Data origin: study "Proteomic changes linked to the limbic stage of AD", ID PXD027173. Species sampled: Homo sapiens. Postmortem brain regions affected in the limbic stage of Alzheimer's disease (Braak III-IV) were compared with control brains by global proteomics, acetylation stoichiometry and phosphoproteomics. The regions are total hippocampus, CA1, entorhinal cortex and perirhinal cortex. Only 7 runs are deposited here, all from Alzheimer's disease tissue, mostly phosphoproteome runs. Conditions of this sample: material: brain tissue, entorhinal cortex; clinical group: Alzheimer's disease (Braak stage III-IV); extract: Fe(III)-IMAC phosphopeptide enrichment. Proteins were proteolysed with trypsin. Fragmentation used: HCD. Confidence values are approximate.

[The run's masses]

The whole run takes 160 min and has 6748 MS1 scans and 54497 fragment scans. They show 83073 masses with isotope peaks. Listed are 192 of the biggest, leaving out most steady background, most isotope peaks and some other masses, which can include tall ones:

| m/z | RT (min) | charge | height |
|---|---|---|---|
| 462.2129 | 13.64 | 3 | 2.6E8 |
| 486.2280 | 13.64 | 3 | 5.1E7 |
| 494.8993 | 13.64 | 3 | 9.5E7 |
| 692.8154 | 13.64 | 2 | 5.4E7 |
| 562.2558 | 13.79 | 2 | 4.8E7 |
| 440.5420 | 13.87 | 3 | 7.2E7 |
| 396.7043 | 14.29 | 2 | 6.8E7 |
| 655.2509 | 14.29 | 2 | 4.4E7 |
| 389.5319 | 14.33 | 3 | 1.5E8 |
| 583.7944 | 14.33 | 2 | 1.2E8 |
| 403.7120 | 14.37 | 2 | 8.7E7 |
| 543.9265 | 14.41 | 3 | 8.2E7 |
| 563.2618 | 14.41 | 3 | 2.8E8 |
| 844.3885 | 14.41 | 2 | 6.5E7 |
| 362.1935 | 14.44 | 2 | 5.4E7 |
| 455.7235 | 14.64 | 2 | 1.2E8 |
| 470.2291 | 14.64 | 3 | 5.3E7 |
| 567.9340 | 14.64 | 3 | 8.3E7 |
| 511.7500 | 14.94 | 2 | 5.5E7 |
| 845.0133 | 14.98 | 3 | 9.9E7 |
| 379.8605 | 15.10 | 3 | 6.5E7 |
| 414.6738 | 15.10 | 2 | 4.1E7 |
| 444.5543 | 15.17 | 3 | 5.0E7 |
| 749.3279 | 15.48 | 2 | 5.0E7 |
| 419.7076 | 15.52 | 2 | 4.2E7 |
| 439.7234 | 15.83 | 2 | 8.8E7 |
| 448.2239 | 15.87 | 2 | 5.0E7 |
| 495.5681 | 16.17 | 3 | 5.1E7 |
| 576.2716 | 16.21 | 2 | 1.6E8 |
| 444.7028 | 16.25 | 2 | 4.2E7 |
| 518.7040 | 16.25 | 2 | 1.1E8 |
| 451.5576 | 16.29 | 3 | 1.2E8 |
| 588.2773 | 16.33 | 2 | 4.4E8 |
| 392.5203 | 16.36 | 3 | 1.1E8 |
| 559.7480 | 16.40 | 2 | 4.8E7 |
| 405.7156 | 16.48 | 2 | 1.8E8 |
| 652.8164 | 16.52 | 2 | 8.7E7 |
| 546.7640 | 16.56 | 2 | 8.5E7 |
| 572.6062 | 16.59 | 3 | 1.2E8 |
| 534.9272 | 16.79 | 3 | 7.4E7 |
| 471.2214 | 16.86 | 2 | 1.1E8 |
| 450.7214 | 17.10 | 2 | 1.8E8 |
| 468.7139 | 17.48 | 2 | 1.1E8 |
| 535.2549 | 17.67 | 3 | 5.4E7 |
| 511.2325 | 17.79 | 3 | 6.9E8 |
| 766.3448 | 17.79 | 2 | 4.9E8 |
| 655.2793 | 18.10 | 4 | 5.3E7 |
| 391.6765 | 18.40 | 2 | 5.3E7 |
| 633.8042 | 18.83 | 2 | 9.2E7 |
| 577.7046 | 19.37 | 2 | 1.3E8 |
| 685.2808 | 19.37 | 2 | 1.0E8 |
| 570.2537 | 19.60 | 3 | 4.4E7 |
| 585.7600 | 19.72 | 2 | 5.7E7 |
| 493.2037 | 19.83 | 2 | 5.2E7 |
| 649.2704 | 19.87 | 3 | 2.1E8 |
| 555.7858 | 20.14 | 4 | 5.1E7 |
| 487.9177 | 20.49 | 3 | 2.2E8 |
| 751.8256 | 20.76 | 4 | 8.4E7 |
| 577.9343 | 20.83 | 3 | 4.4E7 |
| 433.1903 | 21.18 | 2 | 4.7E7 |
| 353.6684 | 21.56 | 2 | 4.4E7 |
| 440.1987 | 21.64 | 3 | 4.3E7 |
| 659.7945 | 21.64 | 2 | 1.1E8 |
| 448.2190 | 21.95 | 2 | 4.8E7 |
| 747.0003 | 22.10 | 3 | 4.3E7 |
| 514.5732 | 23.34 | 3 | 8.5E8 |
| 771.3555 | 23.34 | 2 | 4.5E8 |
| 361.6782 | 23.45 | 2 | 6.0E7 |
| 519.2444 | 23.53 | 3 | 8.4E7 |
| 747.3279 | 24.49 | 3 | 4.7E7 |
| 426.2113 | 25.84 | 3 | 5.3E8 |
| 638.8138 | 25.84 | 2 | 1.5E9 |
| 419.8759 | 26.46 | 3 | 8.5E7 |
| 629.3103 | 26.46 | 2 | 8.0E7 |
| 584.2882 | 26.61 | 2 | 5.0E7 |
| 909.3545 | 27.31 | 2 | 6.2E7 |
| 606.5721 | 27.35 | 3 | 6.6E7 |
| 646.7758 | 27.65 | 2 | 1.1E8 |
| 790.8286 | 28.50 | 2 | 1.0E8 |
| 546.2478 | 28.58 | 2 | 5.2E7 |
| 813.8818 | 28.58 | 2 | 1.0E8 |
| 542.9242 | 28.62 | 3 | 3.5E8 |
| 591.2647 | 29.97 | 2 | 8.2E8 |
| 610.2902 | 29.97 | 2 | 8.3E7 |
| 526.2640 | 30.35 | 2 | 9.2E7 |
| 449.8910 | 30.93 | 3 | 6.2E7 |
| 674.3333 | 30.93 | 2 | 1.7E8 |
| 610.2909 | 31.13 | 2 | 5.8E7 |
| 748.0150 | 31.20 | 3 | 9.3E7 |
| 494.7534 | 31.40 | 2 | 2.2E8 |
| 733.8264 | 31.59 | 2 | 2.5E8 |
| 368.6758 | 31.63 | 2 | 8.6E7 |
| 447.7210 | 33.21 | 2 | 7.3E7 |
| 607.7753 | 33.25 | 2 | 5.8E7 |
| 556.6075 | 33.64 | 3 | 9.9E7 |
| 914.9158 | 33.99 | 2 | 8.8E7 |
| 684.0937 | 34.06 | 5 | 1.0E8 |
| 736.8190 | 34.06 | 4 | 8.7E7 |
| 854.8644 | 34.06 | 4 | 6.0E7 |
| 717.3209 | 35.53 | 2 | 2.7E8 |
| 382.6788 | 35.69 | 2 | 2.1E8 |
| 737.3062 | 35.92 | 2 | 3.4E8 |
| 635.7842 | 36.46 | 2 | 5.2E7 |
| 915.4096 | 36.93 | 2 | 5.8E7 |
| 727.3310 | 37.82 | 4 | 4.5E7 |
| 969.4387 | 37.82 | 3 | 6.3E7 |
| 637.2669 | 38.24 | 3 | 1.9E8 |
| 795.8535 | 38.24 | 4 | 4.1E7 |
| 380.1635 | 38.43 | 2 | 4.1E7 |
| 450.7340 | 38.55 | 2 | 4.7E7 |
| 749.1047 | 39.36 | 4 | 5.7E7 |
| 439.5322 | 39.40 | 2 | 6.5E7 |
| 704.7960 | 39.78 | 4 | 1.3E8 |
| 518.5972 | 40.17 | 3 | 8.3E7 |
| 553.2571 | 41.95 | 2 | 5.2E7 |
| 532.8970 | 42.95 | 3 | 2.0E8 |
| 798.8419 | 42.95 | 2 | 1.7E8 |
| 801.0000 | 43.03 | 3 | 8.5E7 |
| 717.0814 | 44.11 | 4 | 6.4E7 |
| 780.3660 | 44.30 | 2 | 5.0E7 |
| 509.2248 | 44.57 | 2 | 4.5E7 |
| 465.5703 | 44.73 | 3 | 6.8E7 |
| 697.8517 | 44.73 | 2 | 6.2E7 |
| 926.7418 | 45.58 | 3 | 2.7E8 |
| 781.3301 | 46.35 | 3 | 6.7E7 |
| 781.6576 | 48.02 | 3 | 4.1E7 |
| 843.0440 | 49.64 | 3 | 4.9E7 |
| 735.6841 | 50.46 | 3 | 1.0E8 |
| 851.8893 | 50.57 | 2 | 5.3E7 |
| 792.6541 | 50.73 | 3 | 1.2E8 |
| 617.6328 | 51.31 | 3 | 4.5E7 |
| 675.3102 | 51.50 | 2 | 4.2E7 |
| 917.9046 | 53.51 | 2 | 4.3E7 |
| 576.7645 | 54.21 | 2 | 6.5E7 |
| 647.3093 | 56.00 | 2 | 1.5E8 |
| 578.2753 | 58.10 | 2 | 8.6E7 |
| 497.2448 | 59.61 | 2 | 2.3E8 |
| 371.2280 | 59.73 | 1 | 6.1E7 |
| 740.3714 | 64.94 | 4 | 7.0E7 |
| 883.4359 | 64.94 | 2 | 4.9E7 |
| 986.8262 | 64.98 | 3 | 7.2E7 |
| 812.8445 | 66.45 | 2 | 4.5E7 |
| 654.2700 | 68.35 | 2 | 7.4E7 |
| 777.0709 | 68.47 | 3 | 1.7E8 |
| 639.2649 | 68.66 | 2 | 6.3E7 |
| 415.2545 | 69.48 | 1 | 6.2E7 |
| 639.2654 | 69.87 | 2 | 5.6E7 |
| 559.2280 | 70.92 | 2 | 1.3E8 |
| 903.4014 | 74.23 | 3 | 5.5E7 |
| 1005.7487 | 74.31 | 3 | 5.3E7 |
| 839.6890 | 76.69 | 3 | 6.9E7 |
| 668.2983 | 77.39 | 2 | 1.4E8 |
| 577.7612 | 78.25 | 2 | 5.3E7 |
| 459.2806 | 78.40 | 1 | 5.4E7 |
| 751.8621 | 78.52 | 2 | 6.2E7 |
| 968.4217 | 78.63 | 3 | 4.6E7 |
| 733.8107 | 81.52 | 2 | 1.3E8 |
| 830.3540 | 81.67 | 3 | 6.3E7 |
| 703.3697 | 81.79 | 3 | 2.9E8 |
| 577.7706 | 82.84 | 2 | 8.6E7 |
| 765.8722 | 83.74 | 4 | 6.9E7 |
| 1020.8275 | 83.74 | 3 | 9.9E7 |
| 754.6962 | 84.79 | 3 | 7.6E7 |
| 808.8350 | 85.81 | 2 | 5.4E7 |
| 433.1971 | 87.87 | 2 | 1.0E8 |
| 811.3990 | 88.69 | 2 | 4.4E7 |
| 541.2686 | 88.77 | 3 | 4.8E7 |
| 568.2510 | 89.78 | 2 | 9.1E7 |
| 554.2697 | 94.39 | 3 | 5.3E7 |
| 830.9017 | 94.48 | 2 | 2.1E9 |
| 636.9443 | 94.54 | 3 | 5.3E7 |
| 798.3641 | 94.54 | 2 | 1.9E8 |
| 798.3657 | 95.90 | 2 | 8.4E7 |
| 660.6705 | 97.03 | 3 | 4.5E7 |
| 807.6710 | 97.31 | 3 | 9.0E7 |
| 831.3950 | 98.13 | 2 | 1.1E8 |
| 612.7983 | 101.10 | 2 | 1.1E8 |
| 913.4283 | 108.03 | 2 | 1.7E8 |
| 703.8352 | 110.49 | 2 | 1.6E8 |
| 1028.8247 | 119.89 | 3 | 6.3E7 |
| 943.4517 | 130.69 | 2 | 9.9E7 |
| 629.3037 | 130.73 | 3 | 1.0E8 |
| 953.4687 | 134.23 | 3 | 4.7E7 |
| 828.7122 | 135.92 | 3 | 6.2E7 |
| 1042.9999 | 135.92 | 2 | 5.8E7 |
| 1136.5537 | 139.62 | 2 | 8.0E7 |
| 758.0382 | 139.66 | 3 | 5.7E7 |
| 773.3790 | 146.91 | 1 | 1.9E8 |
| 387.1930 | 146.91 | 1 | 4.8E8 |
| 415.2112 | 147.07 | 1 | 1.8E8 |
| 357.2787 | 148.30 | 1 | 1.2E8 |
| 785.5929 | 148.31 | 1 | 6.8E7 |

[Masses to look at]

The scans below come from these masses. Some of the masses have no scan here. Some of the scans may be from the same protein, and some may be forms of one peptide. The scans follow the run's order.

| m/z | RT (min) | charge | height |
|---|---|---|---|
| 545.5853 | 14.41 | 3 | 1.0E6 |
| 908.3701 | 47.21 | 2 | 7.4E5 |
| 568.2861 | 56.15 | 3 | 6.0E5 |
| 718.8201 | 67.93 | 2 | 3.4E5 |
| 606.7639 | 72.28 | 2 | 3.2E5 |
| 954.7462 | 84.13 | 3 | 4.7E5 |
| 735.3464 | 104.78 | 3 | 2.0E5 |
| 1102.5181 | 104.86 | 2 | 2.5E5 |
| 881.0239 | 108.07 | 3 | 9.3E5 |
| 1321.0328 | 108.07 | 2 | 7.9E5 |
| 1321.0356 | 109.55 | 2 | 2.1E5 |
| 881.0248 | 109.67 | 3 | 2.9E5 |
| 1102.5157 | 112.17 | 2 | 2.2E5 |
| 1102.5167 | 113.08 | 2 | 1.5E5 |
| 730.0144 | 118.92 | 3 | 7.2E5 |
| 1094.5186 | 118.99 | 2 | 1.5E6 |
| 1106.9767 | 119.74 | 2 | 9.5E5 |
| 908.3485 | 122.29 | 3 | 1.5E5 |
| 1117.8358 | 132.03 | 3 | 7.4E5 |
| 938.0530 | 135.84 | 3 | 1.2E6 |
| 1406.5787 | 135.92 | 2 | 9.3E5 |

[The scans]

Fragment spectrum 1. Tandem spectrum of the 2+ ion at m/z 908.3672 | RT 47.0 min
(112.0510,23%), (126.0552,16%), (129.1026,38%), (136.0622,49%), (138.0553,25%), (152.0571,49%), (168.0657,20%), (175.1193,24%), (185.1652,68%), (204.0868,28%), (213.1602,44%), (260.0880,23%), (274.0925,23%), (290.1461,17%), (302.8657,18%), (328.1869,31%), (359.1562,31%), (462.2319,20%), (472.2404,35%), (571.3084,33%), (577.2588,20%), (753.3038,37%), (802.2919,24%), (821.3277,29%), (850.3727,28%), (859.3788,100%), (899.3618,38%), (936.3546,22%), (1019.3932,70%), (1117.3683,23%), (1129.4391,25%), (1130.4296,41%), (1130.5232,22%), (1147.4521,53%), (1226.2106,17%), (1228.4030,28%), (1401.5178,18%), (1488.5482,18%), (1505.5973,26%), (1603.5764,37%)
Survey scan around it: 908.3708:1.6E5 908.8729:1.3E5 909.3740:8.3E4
Peak labels: {"y1 +R": 175.12, "y2 +D": 290.15, "y4 +AT": 462.23, "y5 +D": 577.26, "y7 +DE": 821.33, "y8 +D": 936.35, "y9 +T(ph)": 1117.37, "y12 +GVQ": 1401.52, "y13 +S": 1488.55, "y14 +D": 1603.58, "y14^2+": 802.29, "b2 +IV": 213.16, "b3 +D": 328.19, "b5 +SG": 472.24, "b6 +V": 571.31, "y9-98": 1019.39, "y10-98": 1147.45, "y10-17": 1228.40, "y14-98": 1505.60, "y14-98^2+": 753.30, "a2": 185.17, "precursor-98^2+": 859.38, "precursor-18^2+": 899.36, "internal DSG": 260.09, "internal VDSG": 359.16}
Best candidate: IVDSGVQT(ph)DDEDATDR
Confidence in the match: 99%
Next best: nothing close

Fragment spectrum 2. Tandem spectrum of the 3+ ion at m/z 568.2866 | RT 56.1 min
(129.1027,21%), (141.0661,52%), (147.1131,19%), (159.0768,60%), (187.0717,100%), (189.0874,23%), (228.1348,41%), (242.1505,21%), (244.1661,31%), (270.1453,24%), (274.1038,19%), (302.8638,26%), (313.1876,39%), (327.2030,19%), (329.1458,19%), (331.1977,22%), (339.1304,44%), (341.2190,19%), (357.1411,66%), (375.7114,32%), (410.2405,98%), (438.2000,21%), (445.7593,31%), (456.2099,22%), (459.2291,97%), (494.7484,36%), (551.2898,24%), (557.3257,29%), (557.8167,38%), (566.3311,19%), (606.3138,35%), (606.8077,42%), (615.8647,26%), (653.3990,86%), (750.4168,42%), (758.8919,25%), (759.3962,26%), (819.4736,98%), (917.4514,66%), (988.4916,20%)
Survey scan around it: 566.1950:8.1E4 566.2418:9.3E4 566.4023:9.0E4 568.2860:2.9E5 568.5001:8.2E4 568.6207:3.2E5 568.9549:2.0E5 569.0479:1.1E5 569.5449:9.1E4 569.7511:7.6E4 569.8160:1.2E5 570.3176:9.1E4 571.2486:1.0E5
Peak labels: {"y1 +K": 147.11, "y2 +P": 244.17, "y3 +S": 331.20, "y6 +PPK": 653.40, "y6^2+": 327.20, "y8 +PS(ph)": 917.45, "y8^2+": 459.23, "y9 +A": 988.49, "y9^2+": 494.75, "y10^2+ +L": 551.29, "y14^2+": 758.89, "b2 +AD": 187.07, "b3 +S": 274.10, "y1-18": 129.10, "y3-18": 313.19, "y8-98": 819.47, "y8-98^2+": 410.24, "y9-98^2+": 445.76, "y11-98^2+": 566.33, "y11-18^2+": 606.31, "y11-17^2+": 606.81, "y12-98^2+": 615.86, "b4-18": 357.14, "b5-18": 456.21, "a2": 159.08, "internal ST": 189.09, "internal VQ": 228.13, "internal QL": 242.15, "internal VQL": 341.22, "y14^2+ M+1": 759.40}
Best candidate: ADSTVQLAPS(ph)PPKSPK
Confidence in the match: 99%
Next best: nothing close

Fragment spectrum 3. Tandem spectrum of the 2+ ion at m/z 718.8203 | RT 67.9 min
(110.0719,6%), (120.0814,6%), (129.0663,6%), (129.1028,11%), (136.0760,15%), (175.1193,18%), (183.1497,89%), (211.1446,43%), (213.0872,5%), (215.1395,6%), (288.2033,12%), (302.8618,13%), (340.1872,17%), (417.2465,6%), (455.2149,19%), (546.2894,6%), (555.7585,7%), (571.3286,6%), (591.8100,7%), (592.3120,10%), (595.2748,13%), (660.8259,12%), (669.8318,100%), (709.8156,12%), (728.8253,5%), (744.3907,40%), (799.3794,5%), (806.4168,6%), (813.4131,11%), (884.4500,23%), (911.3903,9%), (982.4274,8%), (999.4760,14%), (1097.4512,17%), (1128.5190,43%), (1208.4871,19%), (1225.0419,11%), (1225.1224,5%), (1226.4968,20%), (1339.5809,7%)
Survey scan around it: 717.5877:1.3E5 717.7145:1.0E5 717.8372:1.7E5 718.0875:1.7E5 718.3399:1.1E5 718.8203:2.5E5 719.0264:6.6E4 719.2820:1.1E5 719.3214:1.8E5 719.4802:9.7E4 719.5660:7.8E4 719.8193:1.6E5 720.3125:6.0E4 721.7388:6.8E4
Peak labels: {"y1 +R": 175.12, "y2 +L": 288.20, "y3 +E": 417.25, "y4 +E": 546.29, "y6 +PT": 744.39, "y7 +S(ph)": 911.39, "y8 +A": 982.43, "y9 +D": 1097.45, "y10 +E": 1226.50, "y11 +I": 1339.58, "b2 +PI": 211.14, "b3 +E": 340.19, "b4 +D": 455.21, "y7-98": 813.41, "y8-98": 884.45, "y9-98": 999.48, "y10-98": 1128.52, "y10-18": 1208.49, "b6-98": 595.27, "a2": 183.15, "precursor-98^2+": 669.83, "precursor-18^2+": 709.82}
Best candidate: PIEDAS(ph)PTEELR
Confidence in the match: 99%
Next best: nothing close

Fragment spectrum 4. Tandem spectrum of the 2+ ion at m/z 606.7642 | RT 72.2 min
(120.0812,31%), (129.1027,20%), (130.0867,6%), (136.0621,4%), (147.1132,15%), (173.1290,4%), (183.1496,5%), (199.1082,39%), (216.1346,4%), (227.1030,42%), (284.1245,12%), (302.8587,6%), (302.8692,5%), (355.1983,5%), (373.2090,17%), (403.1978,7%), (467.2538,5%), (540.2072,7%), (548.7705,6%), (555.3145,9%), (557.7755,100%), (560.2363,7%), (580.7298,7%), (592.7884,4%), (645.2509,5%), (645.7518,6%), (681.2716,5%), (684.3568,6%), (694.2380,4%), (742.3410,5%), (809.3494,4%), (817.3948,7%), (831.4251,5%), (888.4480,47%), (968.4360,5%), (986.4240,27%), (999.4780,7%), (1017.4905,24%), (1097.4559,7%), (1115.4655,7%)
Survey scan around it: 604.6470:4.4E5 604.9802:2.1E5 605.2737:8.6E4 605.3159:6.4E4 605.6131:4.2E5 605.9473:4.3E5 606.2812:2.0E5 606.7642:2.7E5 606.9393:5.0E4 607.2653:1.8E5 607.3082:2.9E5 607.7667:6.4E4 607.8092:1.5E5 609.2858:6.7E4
Peak labels: {"y1 +K": 147.11, "y3 +PE": 373.21, "y4 +S(ph)": 540.21, "y8": 986.42, "y9 +E": 1115.47, "b2 +PE": 227.10, "b3 +G": 284.12, "b5 +FE": 560.24, "y1-18": 129.10, "y1-17": 130.09, "y3-18": 355.20, "y5-98": 555.31, "y6-98": 684.36, "y7-98": 831.43, "y8-98": 888.45, "y9-98": 1017.49, "y9-18": 1097.46, "b7-98": 742.34, "b9-98": 968.44, "a2": 199.11, "precursor-98^2+": 557.78, "immonium F": 120.08}
Best candidate: PEGFEIS(ph)PEK
Confidence in the match: 99%
Next best: nothing close

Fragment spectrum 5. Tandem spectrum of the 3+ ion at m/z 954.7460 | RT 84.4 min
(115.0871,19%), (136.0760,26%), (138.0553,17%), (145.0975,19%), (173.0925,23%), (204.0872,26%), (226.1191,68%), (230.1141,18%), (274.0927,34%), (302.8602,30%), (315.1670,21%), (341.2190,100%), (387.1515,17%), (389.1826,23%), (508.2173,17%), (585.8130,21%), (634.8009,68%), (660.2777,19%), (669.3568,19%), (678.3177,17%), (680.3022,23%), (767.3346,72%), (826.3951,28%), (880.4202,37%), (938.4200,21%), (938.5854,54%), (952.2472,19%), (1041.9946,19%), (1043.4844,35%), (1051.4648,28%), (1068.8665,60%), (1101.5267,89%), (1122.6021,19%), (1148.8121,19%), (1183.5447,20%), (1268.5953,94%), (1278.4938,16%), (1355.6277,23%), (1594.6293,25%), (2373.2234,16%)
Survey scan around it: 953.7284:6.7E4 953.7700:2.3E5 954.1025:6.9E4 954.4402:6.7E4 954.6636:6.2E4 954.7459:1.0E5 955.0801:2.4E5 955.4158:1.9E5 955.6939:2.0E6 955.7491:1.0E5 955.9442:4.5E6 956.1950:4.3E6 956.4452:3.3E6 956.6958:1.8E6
Peak labels: {"y3 +PPK": 341.22, "y4 +S(ph)": 508.22, "y6 +AT": 680.30, "y7 +S": 767.33, "y8 +L": 880.42, "y9 +Y": 1043.48, "y11 +PQ": 1268.60, "y11^2+": 634.80, "y12 +S": 1355.63, "y12^2+": 678.32, "b4": 315.17, "b7 +GC(cam)Q": 660.28, "b13": 1278.49, "b16 +TQS": 1594.63, "y7-98": 669.36, "y11-98^2+": 585.81, "internal AT-28": 145.10, "internal AT": 173.09, "internal PQ": 226.12, "internal QT": 230.11, "internal PQY": 389.18, "immonium Y": 136.08}
Best candidate: GGSLGC(cam)QTEADSDTQSPQYLSATS(ph)PPK
Confidence in the match: 90%
Next best: nothing close

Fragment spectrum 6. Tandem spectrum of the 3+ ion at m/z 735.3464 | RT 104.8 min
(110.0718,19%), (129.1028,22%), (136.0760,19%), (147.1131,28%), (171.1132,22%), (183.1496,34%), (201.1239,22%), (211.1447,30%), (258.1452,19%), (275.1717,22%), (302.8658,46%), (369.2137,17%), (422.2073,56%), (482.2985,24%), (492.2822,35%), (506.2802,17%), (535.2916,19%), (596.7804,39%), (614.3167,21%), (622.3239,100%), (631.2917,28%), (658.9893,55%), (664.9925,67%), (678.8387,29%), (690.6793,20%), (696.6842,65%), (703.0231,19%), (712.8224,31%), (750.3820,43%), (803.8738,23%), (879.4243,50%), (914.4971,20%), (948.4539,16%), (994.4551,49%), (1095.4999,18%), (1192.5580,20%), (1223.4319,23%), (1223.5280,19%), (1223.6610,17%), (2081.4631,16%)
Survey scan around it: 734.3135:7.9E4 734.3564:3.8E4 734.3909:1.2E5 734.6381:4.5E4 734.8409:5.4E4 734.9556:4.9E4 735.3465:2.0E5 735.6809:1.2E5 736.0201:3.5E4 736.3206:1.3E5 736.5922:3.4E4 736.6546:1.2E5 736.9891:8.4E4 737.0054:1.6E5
Peak labels: {"y1 +K": 147.11, "y2 +Q": 275.17, "y3 +M(ox)": 422.21, "y4 +I": 535.29, "y5 +S": 622.32, "y6 +Q": 750.38, "y7 +E": 879.42, "y8 +D": 994.46, "y9 +T": 1095.50, "y10 +P": 1192.56, "y10^2+": 596.78, "b2 +LP": 211.14, "b5 +TAV": 482.30, "y1-18": 129.10, "y2-17": 258.15, "y11-98^2+": 631.29, "y12-98^2+": 712.82, "y17-98^2+": 948.45, "b9-98": 914.50, "a2": 183.15, "internal AV": 171.11, "internal SL": 201.12, "internal PTAV": 369.21, "immonium Y": 136.08}
Best candidate: LPTAVSLYS(ph)PTDEQSIM(ox)QK
Confidence in the match: 99%
Next best: nothing close

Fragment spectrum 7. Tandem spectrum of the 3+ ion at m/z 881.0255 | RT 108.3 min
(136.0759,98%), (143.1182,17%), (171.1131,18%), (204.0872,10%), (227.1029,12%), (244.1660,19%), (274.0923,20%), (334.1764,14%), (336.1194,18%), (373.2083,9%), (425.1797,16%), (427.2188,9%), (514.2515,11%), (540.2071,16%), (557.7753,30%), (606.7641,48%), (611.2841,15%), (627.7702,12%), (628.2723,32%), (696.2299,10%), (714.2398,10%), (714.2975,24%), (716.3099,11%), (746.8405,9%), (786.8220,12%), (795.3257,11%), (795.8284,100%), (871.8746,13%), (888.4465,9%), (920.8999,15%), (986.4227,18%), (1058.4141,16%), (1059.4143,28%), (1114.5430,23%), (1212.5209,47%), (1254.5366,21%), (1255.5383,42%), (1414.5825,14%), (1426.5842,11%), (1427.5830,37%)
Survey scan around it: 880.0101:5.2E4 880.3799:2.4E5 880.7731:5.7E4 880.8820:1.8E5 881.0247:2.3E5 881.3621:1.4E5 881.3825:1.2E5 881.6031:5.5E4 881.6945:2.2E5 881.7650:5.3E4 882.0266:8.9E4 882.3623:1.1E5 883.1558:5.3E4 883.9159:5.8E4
Compared with scan 4, the neutral mass is about 1428.54 Da heavier. Shared peaks include scan 4's y3, y4 and y8.
Peak labels: {"y3 +PEK": 373.21, "y4 +S(ph)": 540.21, "y8": 986.42, "y10 +PE": 1212.52, "y10^2+": 606.76, "y12 +SD": 1414.58, "y16^2+": 920.90, "b6": 714.24, "y8-98": 888.45, "y10-98": 1114.54, "y10-98^2+": 557.78, "b6-18": 696.23, "internal PSIE": 427.22, "internal PSIES": 514.25, "immonium Y": 136.08}
Best candidate: SSC(cam)SEYSPSIESDPEGFEIS(ph)PEK
Confidence in the match: 90%
Next best: nothing close

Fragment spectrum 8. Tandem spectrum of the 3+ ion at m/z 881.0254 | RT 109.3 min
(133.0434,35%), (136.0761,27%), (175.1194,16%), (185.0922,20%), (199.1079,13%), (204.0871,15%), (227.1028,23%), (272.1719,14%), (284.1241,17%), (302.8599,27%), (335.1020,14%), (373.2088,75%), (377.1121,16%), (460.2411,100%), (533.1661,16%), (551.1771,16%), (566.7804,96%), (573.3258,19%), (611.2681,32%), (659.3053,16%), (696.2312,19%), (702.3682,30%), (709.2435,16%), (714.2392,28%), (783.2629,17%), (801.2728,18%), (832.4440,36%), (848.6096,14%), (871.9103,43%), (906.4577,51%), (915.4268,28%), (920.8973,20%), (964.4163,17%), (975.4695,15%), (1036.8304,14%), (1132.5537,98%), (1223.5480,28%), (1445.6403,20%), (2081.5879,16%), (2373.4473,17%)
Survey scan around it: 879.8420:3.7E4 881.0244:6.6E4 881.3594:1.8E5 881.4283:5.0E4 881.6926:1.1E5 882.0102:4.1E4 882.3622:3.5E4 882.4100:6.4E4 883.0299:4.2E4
Same precursor as scan 7. A modification may sit on another residue here, which would move the fragments between the two sites. The peaks in common include that scan's b6, y3 and y16^2+.
Peak labels: {"y3 +PEK": 373.21, "y4 +S": 460.24, "y5 +I": 573.33, "y6 +E": 702.37, "y8 +GF": 906.46, "y10 +PE": 1132.55, "y10^2+": 566.78, "y16^2+": 920.90, "y17^2+ +S": 964.42, "b3 +SSC(cam)": 335.10, "b5 +SE": 551.18, "b6 +Y": 714.24, "b7 +S": 801.27, "y13-98": 1445.64, "y16-98^2+": 871.91, "y17-98^2+": 915.43, "b5-18": 533.17, "b6-18": 696.23, "b7-18": 783.26, "internal SP": 185.09, "internal PE-28": 199.11, "internal PE": 227.10, "internal PEG": 284.12, "internal C(cam)SE": 377.11, "internal PSIES(ph)D": 709.24, "immonium C(cam)": 133.04, "immonium Y": 136.08}
Best candidate: SSC(cam)SEYSPSIES(ph)DPEGFEISPEK
Confidence in the match: 95%
Next best: nothing close

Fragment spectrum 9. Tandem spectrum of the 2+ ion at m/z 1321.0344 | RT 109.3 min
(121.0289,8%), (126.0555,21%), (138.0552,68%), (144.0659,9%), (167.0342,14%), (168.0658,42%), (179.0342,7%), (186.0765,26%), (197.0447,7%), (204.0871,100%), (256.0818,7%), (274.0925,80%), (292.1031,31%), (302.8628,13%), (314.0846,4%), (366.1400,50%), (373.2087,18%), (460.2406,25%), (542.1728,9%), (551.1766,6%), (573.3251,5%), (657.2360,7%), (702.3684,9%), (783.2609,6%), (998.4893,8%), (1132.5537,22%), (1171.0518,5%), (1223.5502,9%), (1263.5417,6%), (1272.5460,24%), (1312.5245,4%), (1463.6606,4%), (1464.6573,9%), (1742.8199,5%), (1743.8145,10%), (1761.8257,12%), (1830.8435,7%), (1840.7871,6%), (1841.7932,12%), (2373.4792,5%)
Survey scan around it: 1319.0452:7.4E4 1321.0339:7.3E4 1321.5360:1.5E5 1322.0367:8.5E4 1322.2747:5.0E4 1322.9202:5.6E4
Peak labels: {"y3 +PEK": 373.21, "y4 +S": 460.24, "y5 +I": 573.33, "y6 +E": 702.37, "y10": 1132.55, "y13 +ESD": 1463.66, "y16 +PS(ph)I": 1840.79, "b5": 551.18, "y16-98": 1742.82, "b7-18": 783.26, "precursor-17^2+": 1312.52, "y16-98 M+1": 1743.81, "y16 M+1": 1841.79}
Best candidate: SSC(cam)SEYSPS(ph)IESDPEGFEISPEK
Confidence in the match: 40%
Next best: SSC(cam)SEYS(ph)PSIESDPEGFEISPEK [25%]; SSC(cam)SEYSPSIES(ph)DPEGFEISPEK [20%]
The fragments leave the site open.

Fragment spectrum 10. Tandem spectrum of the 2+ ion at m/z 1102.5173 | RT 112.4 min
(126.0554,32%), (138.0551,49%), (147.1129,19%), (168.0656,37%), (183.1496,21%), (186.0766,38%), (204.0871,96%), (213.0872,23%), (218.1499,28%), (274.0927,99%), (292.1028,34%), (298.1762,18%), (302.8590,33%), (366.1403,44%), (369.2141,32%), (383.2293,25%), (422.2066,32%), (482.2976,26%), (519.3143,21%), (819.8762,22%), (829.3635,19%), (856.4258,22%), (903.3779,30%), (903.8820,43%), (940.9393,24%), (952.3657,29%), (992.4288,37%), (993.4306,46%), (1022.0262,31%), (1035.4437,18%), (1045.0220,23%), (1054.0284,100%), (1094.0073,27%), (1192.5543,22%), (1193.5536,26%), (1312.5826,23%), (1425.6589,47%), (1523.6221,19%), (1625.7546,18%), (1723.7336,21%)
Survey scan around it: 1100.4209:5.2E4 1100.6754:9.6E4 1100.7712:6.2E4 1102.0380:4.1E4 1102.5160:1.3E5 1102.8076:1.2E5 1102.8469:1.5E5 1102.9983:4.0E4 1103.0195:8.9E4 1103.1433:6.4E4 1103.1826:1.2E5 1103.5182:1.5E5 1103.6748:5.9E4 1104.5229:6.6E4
Peak labels: {"y1 +K": 147.11, "y3 +M(ox)Q": 422.21, "y10": 1192.55, "b4": 383.23, "b5 +V": 482.30, "a2": 183.15, "precursor-17^2+": 1094.01, "y10 M+1": 1193.55}
Best candidate: LPTAVSLYS(ph)PTDEQSIM(ox)QK
Confidence in the match: 50%
Next best: LPTAVS(ph)LYSPTDEQSIM(ox)QK [35%]
The fragments leave the site open.

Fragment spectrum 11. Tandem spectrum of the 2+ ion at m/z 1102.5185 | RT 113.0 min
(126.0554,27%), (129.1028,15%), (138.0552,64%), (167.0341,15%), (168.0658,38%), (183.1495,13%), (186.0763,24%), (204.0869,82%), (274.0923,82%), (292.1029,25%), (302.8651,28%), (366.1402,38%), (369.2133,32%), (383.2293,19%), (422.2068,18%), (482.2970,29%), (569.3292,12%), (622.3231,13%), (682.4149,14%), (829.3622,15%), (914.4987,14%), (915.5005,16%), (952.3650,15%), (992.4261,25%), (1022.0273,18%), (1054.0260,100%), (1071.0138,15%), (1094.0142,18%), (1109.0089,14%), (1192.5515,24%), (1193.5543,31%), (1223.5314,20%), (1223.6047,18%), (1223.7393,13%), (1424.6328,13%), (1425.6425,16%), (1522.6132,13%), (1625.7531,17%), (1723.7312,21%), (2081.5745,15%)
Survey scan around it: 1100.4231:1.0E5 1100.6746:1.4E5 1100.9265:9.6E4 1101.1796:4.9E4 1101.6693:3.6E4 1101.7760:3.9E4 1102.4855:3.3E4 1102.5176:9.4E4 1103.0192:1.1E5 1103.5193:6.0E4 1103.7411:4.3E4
The same neutral mass as scan 6, in a different charge state, but 8 min later. Recurring here: scan 6's b5, y3, y5 and y10.
Peak labels: {"y3 +M(ox)QK": 422.21, "y5 +SI": 622.32, "y10": 1192.55, "y12 +YS(ph)": 1522.61, "b4": 383.23, "b5 +V": 482.30, "b6 +S": 569.33, "b7 +L": 682.41, "y1-18": 129.10, "y12-98": 1424.63, "b9-98": 914.50, "a2": 183.15, "b9-98 M+1": 915.50, "y10 M+1": 1193.55, "y12-98 M+1": 1425.64}
Best candidate: LPTAVSLYS(ph)PTDEQSIM(ox)QK
Confidence in the match: 90%
Next best: nothing close

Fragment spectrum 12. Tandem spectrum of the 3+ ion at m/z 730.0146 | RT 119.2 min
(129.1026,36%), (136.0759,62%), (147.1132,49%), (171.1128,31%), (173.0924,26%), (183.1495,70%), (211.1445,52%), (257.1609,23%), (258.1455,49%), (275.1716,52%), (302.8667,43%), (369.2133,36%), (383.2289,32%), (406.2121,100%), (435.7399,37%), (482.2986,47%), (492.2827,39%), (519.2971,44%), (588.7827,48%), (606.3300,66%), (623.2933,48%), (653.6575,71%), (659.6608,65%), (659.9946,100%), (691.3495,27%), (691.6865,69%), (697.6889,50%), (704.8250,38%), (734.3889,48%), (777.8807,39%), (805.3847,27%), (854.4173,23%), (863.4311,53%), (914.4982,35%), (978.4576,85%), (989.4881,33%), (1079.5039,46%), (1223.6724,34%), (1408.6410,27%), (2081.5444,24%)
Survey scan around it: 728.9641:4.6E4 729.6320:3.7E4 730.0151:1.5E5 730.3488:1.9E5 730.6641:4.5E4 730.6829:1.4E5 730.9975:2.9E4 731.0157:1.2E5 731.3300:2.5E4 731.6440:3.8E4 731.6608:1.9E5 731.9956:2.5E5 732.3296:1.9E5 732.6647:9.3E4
Against scan 6, the neutral mass is about 16.00 Da lighter. Recurring here: that scan's b2, b5, y1 and y2. Moved by the same mass: scan 6's y3 to 406.21, y4 to 519.30, y5 to 606.33, y6 to 734.39, y7 to 863.43.
Peak labels: {"y1 +K": 147.11, "y2 +Q": 275.17, "y3 +M": 406.21, "y4 +I": 519.30, "y5 +S": 606.33, "y6 +Q": 734.39, "y7 +E": 863.43, "y8 +D": 978.46, "y9 +T": 1079.50, "y10^2+ +P": 588.78, "b2 +LP": 211.14, "b4 +TA": 383.23, "b5 +V": 482.30, "y1-18": 129.10, "y2-18": 257.16, "y2-17": 258.15, "y11-98^2+": 623.29, "y12-98": 1408.64, "y12-98^2+": 704.83, "y15-98^2+": 854.42, "b9-98": 914.50, "a2": 183.15, "internal AV": 171.11, "internal TA": 173.09, "internal PTAV": 369.21, "immonium Y": 136.08}
Best candidate: LPTAVSLYS(ph)PTDEQSIMQK
Confidence in the match: 99%
Next best: nothing close

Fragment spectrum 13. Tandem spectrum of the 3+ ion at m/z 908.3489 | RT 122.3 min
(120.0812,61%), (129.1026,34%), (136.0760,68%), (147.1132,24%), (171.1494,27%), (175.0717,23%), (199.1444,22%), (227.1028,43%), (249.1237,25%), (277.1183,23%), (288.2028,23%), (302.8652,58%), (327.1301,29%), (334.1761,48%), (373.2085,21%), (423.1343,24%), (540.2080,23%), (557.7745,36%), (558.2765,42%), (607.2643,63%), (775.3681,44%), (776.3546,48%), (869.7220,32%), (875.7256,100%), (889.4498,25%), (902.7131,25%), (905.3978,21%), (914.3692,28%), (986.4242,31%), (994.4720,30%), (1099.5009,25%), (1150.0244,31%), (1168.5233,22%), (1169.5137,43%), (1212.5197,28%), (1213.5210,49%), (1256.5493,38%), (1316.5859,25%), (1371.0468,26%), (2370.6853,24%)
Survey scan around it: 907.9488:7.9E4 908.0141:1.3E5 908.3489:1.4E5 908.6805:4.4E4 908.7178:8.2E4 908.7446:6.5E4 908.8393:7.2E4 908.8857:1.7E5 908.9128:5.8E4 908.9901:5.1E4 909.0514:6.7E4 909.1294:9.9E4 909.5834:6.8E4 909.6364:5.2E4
Peak labels: {"y1 +K": 147.11, "y3 +PE": 373.21, "y4 +S(ph)": 540.21, "y8": 986.42, "y10 +PE": 1212.52, "b2 +SS": 175.07, "y1-18": 129.10, "y10-98^2+": 557.77, "immonium F": 120.08, "immonium Y": 136.08, "y10-98^2+ M+1": 558.28, "y10 M+1": 1213.52}
Best candidate: SSC(cam)SEYS(ph)PSIESDPEGFEIS(ph)PEK selected as M+2
Confidence in the match: 50%
Next best: SSC(cam)SEYSPS(ph)IESDPEGFEIS(ph)PEK selected as M+2 [15%]; SSC(cam)S(ph)EYSPSIESDPEGFEIS(ph)PEK selected as M+2 [15%]; SSC(cam)SEYSPSIES(ph)DPEGFEIS(ph)PEK selected as M+2 [5%]
The fragments leave the site open.

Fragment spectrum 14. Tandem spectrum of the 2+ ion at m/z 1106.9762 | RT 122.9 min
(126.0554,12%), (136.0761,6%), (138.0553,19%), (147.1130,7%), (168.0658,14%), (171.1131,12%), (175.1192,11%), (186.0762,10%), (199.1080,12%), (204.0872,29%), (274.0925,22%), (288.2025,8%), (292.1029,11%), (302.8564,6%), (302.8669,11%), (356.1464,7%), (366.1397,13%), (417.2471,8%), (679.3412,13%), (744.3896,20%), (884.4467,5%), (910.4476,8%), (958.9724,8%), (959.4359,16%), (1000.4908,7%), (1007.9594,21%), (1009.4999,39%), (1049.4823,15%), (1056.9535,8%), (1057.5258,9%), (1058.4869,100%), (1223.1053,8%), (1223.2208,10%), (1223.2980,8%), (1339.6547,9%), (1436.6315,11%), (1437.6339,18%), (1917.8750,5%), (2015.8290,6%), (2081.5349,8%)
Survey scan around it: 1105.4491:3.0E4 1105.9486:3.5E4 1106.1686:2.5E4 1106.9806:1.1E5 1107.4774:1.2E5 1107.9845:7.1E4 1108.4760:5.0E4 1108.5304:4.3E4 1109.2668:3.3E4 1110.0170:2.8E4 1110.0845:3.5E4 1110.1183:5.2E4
Against scan 3, the neutral mass is about 776.31 Da heavier. Recurring here: scan 3's y1, y2, y3 and y6.
Peak labels: {"y1 +R": 175.12, "y2 +L": 288.20, "y3 +E": 417.25, "y6 +PTE": 744.39, "y12": 1436.63, "b2 +TP": 199.11, "y8-98": 884.45, "b7-98": 679.34, "a2": 171.11, "y12 M+1": 1437.63}
Best candidate: TPPSNLS(ph)PIEDAS(ph)PTEELR
Confidence in the match: 75%
Next best: TPPS(ph)NLSPIEDAS(ph)PTEELR [10%]
The fragments leave the site open.

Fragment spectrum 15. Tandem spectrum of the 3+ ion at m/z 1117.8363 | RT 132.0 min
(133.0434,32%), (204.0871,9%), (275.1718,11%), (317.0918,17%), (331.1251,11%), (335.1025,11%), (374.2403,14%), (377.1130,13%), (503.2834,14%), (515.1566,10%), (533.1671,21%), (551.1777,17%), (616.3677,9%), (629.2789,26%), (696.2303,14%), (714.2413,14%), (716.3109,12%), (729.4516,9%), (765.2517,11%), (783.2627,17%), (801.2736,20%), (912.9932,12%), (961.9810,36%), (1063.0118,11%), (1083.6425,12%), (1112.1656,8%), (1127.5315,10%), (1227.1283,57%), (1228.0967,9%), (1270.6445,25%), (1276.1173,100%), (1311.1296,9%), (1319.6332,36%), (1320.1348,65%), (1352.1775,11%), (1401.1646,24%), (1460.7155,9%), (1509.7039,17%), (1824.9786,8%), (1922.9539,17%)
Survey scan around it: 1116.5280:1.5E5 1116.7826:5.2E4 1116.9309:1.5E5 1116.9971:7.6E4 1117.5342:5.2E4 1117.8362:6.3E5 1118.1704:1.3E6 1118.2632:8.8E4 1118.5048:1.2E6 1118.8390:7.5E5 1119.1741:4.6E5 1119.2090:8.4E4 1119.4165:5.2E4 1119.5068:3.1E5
Against scan 7, this peptide measures about 710.43 Da heavier. Recurring here: that scan's b6. Shifted by that mass, divided by the ion's charge: scan 7's y3 to 1083.64 (y9 here), y10 to 1922.95 (y16 here), y10^2+ to 961.98 (y16^2+ here), y16^2+ to 1276.12 (y22^2+ here).
Peak labels: {"y2 +QK": 275.17, "y3 +V": 374.24, "y4 +E": 503.28, "y5 +I": 616.37, "y6 +I": 729.45, "y9 +PEK": 1083.64, "y16": 1922.95, "y16^2+": 961.98, "y18^2+ +SD": 1063.01, "y19^2+ +E": 1127.53, "y22^2+ +PSI": 1276.12, "y23^2+ +S": 1319.63, "y24^2+ +Y": 1401.16, "b3 +SSC(cam)": 335.10, "b5 +SE": 551.18, "b6 +Y": 714.24, "b7 +S": 801.27, "y16-98": 1824.98, "y16-98^2+": 912.99, "y22-98^2+": 1227.13, "y23-98^2+": 1270.64, "y23-17^2+": 1311.13, "y24-98^2+": 1352.18, "b3-18": 317.09, "b5-18": 533.17, "b6-18": 696.23, "b7-18": 783.26, "precursor-17^3+": 1112.17, "internal C(cam)SE": 377.11, "internal PSIESD": 629.28, "immonium C(cam)": 133.04, "y23^2+ M+1": 1320.13}
Best candidate: SSC(cam)SEYSPSIESDPEGFEIS(ph)PEKIIEVQK
Confidence in the match: 90%
Next best: nothing close

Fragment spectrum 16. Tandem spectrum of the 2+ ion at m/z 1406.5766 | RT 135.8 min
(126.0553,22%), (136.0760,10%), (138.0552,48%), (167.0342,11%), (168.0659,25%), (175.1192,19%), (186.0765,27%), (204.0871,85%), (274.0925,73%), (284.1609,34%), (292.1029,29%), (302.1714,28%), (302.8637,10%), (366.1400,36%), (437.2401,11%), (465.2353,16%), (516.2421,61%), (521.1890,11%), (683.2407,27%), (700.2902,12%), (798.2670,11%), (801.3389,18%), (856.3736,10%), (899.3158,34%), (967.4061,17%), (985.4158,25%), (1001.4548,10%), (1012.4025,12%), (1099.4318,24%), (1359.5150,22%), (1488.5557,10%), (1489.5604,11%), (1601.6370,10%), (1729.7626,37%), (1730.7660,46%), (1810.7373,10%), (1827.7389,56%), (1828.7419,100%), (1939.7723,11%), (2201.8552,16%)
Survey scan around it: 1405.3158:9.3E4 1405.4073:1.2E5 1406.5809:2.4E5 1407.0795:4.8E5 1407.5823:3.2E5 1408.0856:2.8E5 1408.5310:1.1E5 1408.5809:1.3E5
Peak labels: {"y1 +R": 175.12, "y4 +PED": 516.24, "y5 +S(ph)": 683.24, "y6 +D": 798.27, "y7 +T": 899.32, "y8 +L": 1012.40, "y9 +S": 1099.43, "y11 +ME": 1359.52, "y12 +E": 1488.56, "y13 +L": 1601.64, "y15 +PE": 1827.74, "b3 +TSL": 302.17, "b4 +Y": 465.24, "b7 +FDE": 856.37, "b8 +E": 985.42, "y6-98": 700.29, "y9-98": 1001.45, "y15-98": 1729.76, "b3-18": 284.16, "b8-18": 967.41, "a4": 437.24, "internal FDEE": 521.19, "immonium Y": 136.08, "y12 M+1": 1489.56, "y15-98 M+1": 1730.77, "y15 M+1": 1828.74}
Best candidate: TSLYFDEEPELEMESLTDS(ph)PEDR
Confidence in the match: 99%
Next best: nothing close

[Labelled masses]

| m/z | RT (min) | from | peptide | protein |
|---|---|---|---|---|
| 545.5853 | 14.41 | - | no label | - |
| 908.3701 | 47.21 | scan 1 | IVDSGVQT(ph)DDEDATDR | PCLO |
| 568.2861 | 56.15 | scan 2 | ADSTVQLAPS(ph)PPKSPK | PCLO |
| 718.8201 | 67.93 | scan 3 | PIEDAS(ph)PTEELR | PCLO (or a close relative) |
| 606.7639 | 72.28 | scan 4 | PEGFEIS(ph)PEK | PCLO |
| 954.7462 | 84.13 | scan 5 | GGSLGC(cam)QTEADSDTQSPQYLSATS(ph)PPK | PCLO |
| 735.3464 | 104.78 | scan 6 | LPTAVSLYS(ph)PTDEQSIM(ox)QK | PCLO |
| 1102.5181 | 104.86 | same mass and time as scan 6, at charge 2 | LPTAVSLYS(ph)PTDEQSIM(ox)QK | PCLO |
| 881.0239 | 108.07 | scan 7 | SSC(cam)SEYSPSIESDPEGFEIS(ph)PEK | PCLO |
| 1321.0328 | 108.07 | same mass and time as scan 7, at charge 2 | SSC(cam)SEYSPSIESDPEGFEIS(ph)PEK | PCLO |
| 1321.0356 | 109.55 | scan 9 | SSC(cam)SEYSPS(ph)IESDPEGFEISPEK (site uncertain) | PCLO |
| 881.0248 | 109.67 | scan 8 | SSC(cam)SEYSPSIES(ph)DPEGFEISPEK | PCLO |
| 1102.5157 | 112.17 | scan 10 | LPTAVSLYS(ph)PTDEQSIM(ox)QK (site uncertain) | PCLO |
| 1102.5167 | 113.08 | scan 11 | LPTAVSLYS(ph)PTDEQSIM(ox)QK | PCLO |
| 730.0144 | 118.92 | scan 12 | LPTAVSLYS(ph)PTDEQSIMQK | PCLO |
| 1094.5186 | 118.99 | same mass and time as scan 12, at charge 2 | LPTAVSLYS(ph)PTDEQSIMQK | PCLO |
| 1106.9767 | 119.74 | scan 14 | TPPSNLS(ph)PIEDAS(ph)PTEELR (site uncertain) | PCLO (or a close relative) |
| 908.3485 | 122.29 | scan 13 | SSC(cam)SEYS(ph)PSIESDPEGFEIS(ph)PEK selected as M+2 (site uncertain) | PCLO |
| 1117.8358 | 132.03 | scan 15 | SSC(cam)SEYSPSIESDPEGFEIS(ph)PEKIIEVQK | PCLO |
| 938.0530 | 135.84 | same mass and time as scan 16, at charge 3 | TSLYFDEEPELEMESLTDS(ph)PEDR | PCLO |
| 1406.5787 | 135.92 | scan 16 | TSLYFDEEPELEMESLTDS(ph)PEDR | PCLO |

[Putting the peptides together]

- Scans 1, 2, 3, 4, 5, 6, 7, 8, 9, 10, 11, 12, 13, 14, 15 and 16: 10 peptides of Protein piccolo (PCLO, Q9Y6V0). These scans cover residues 1689-1711, 1825-1843, 1854-1882, 1886-1904, 3440-3455, 3562-3588 and 3606-3621 of its 5142 residues. 2 of the peptides could also come from a close relative.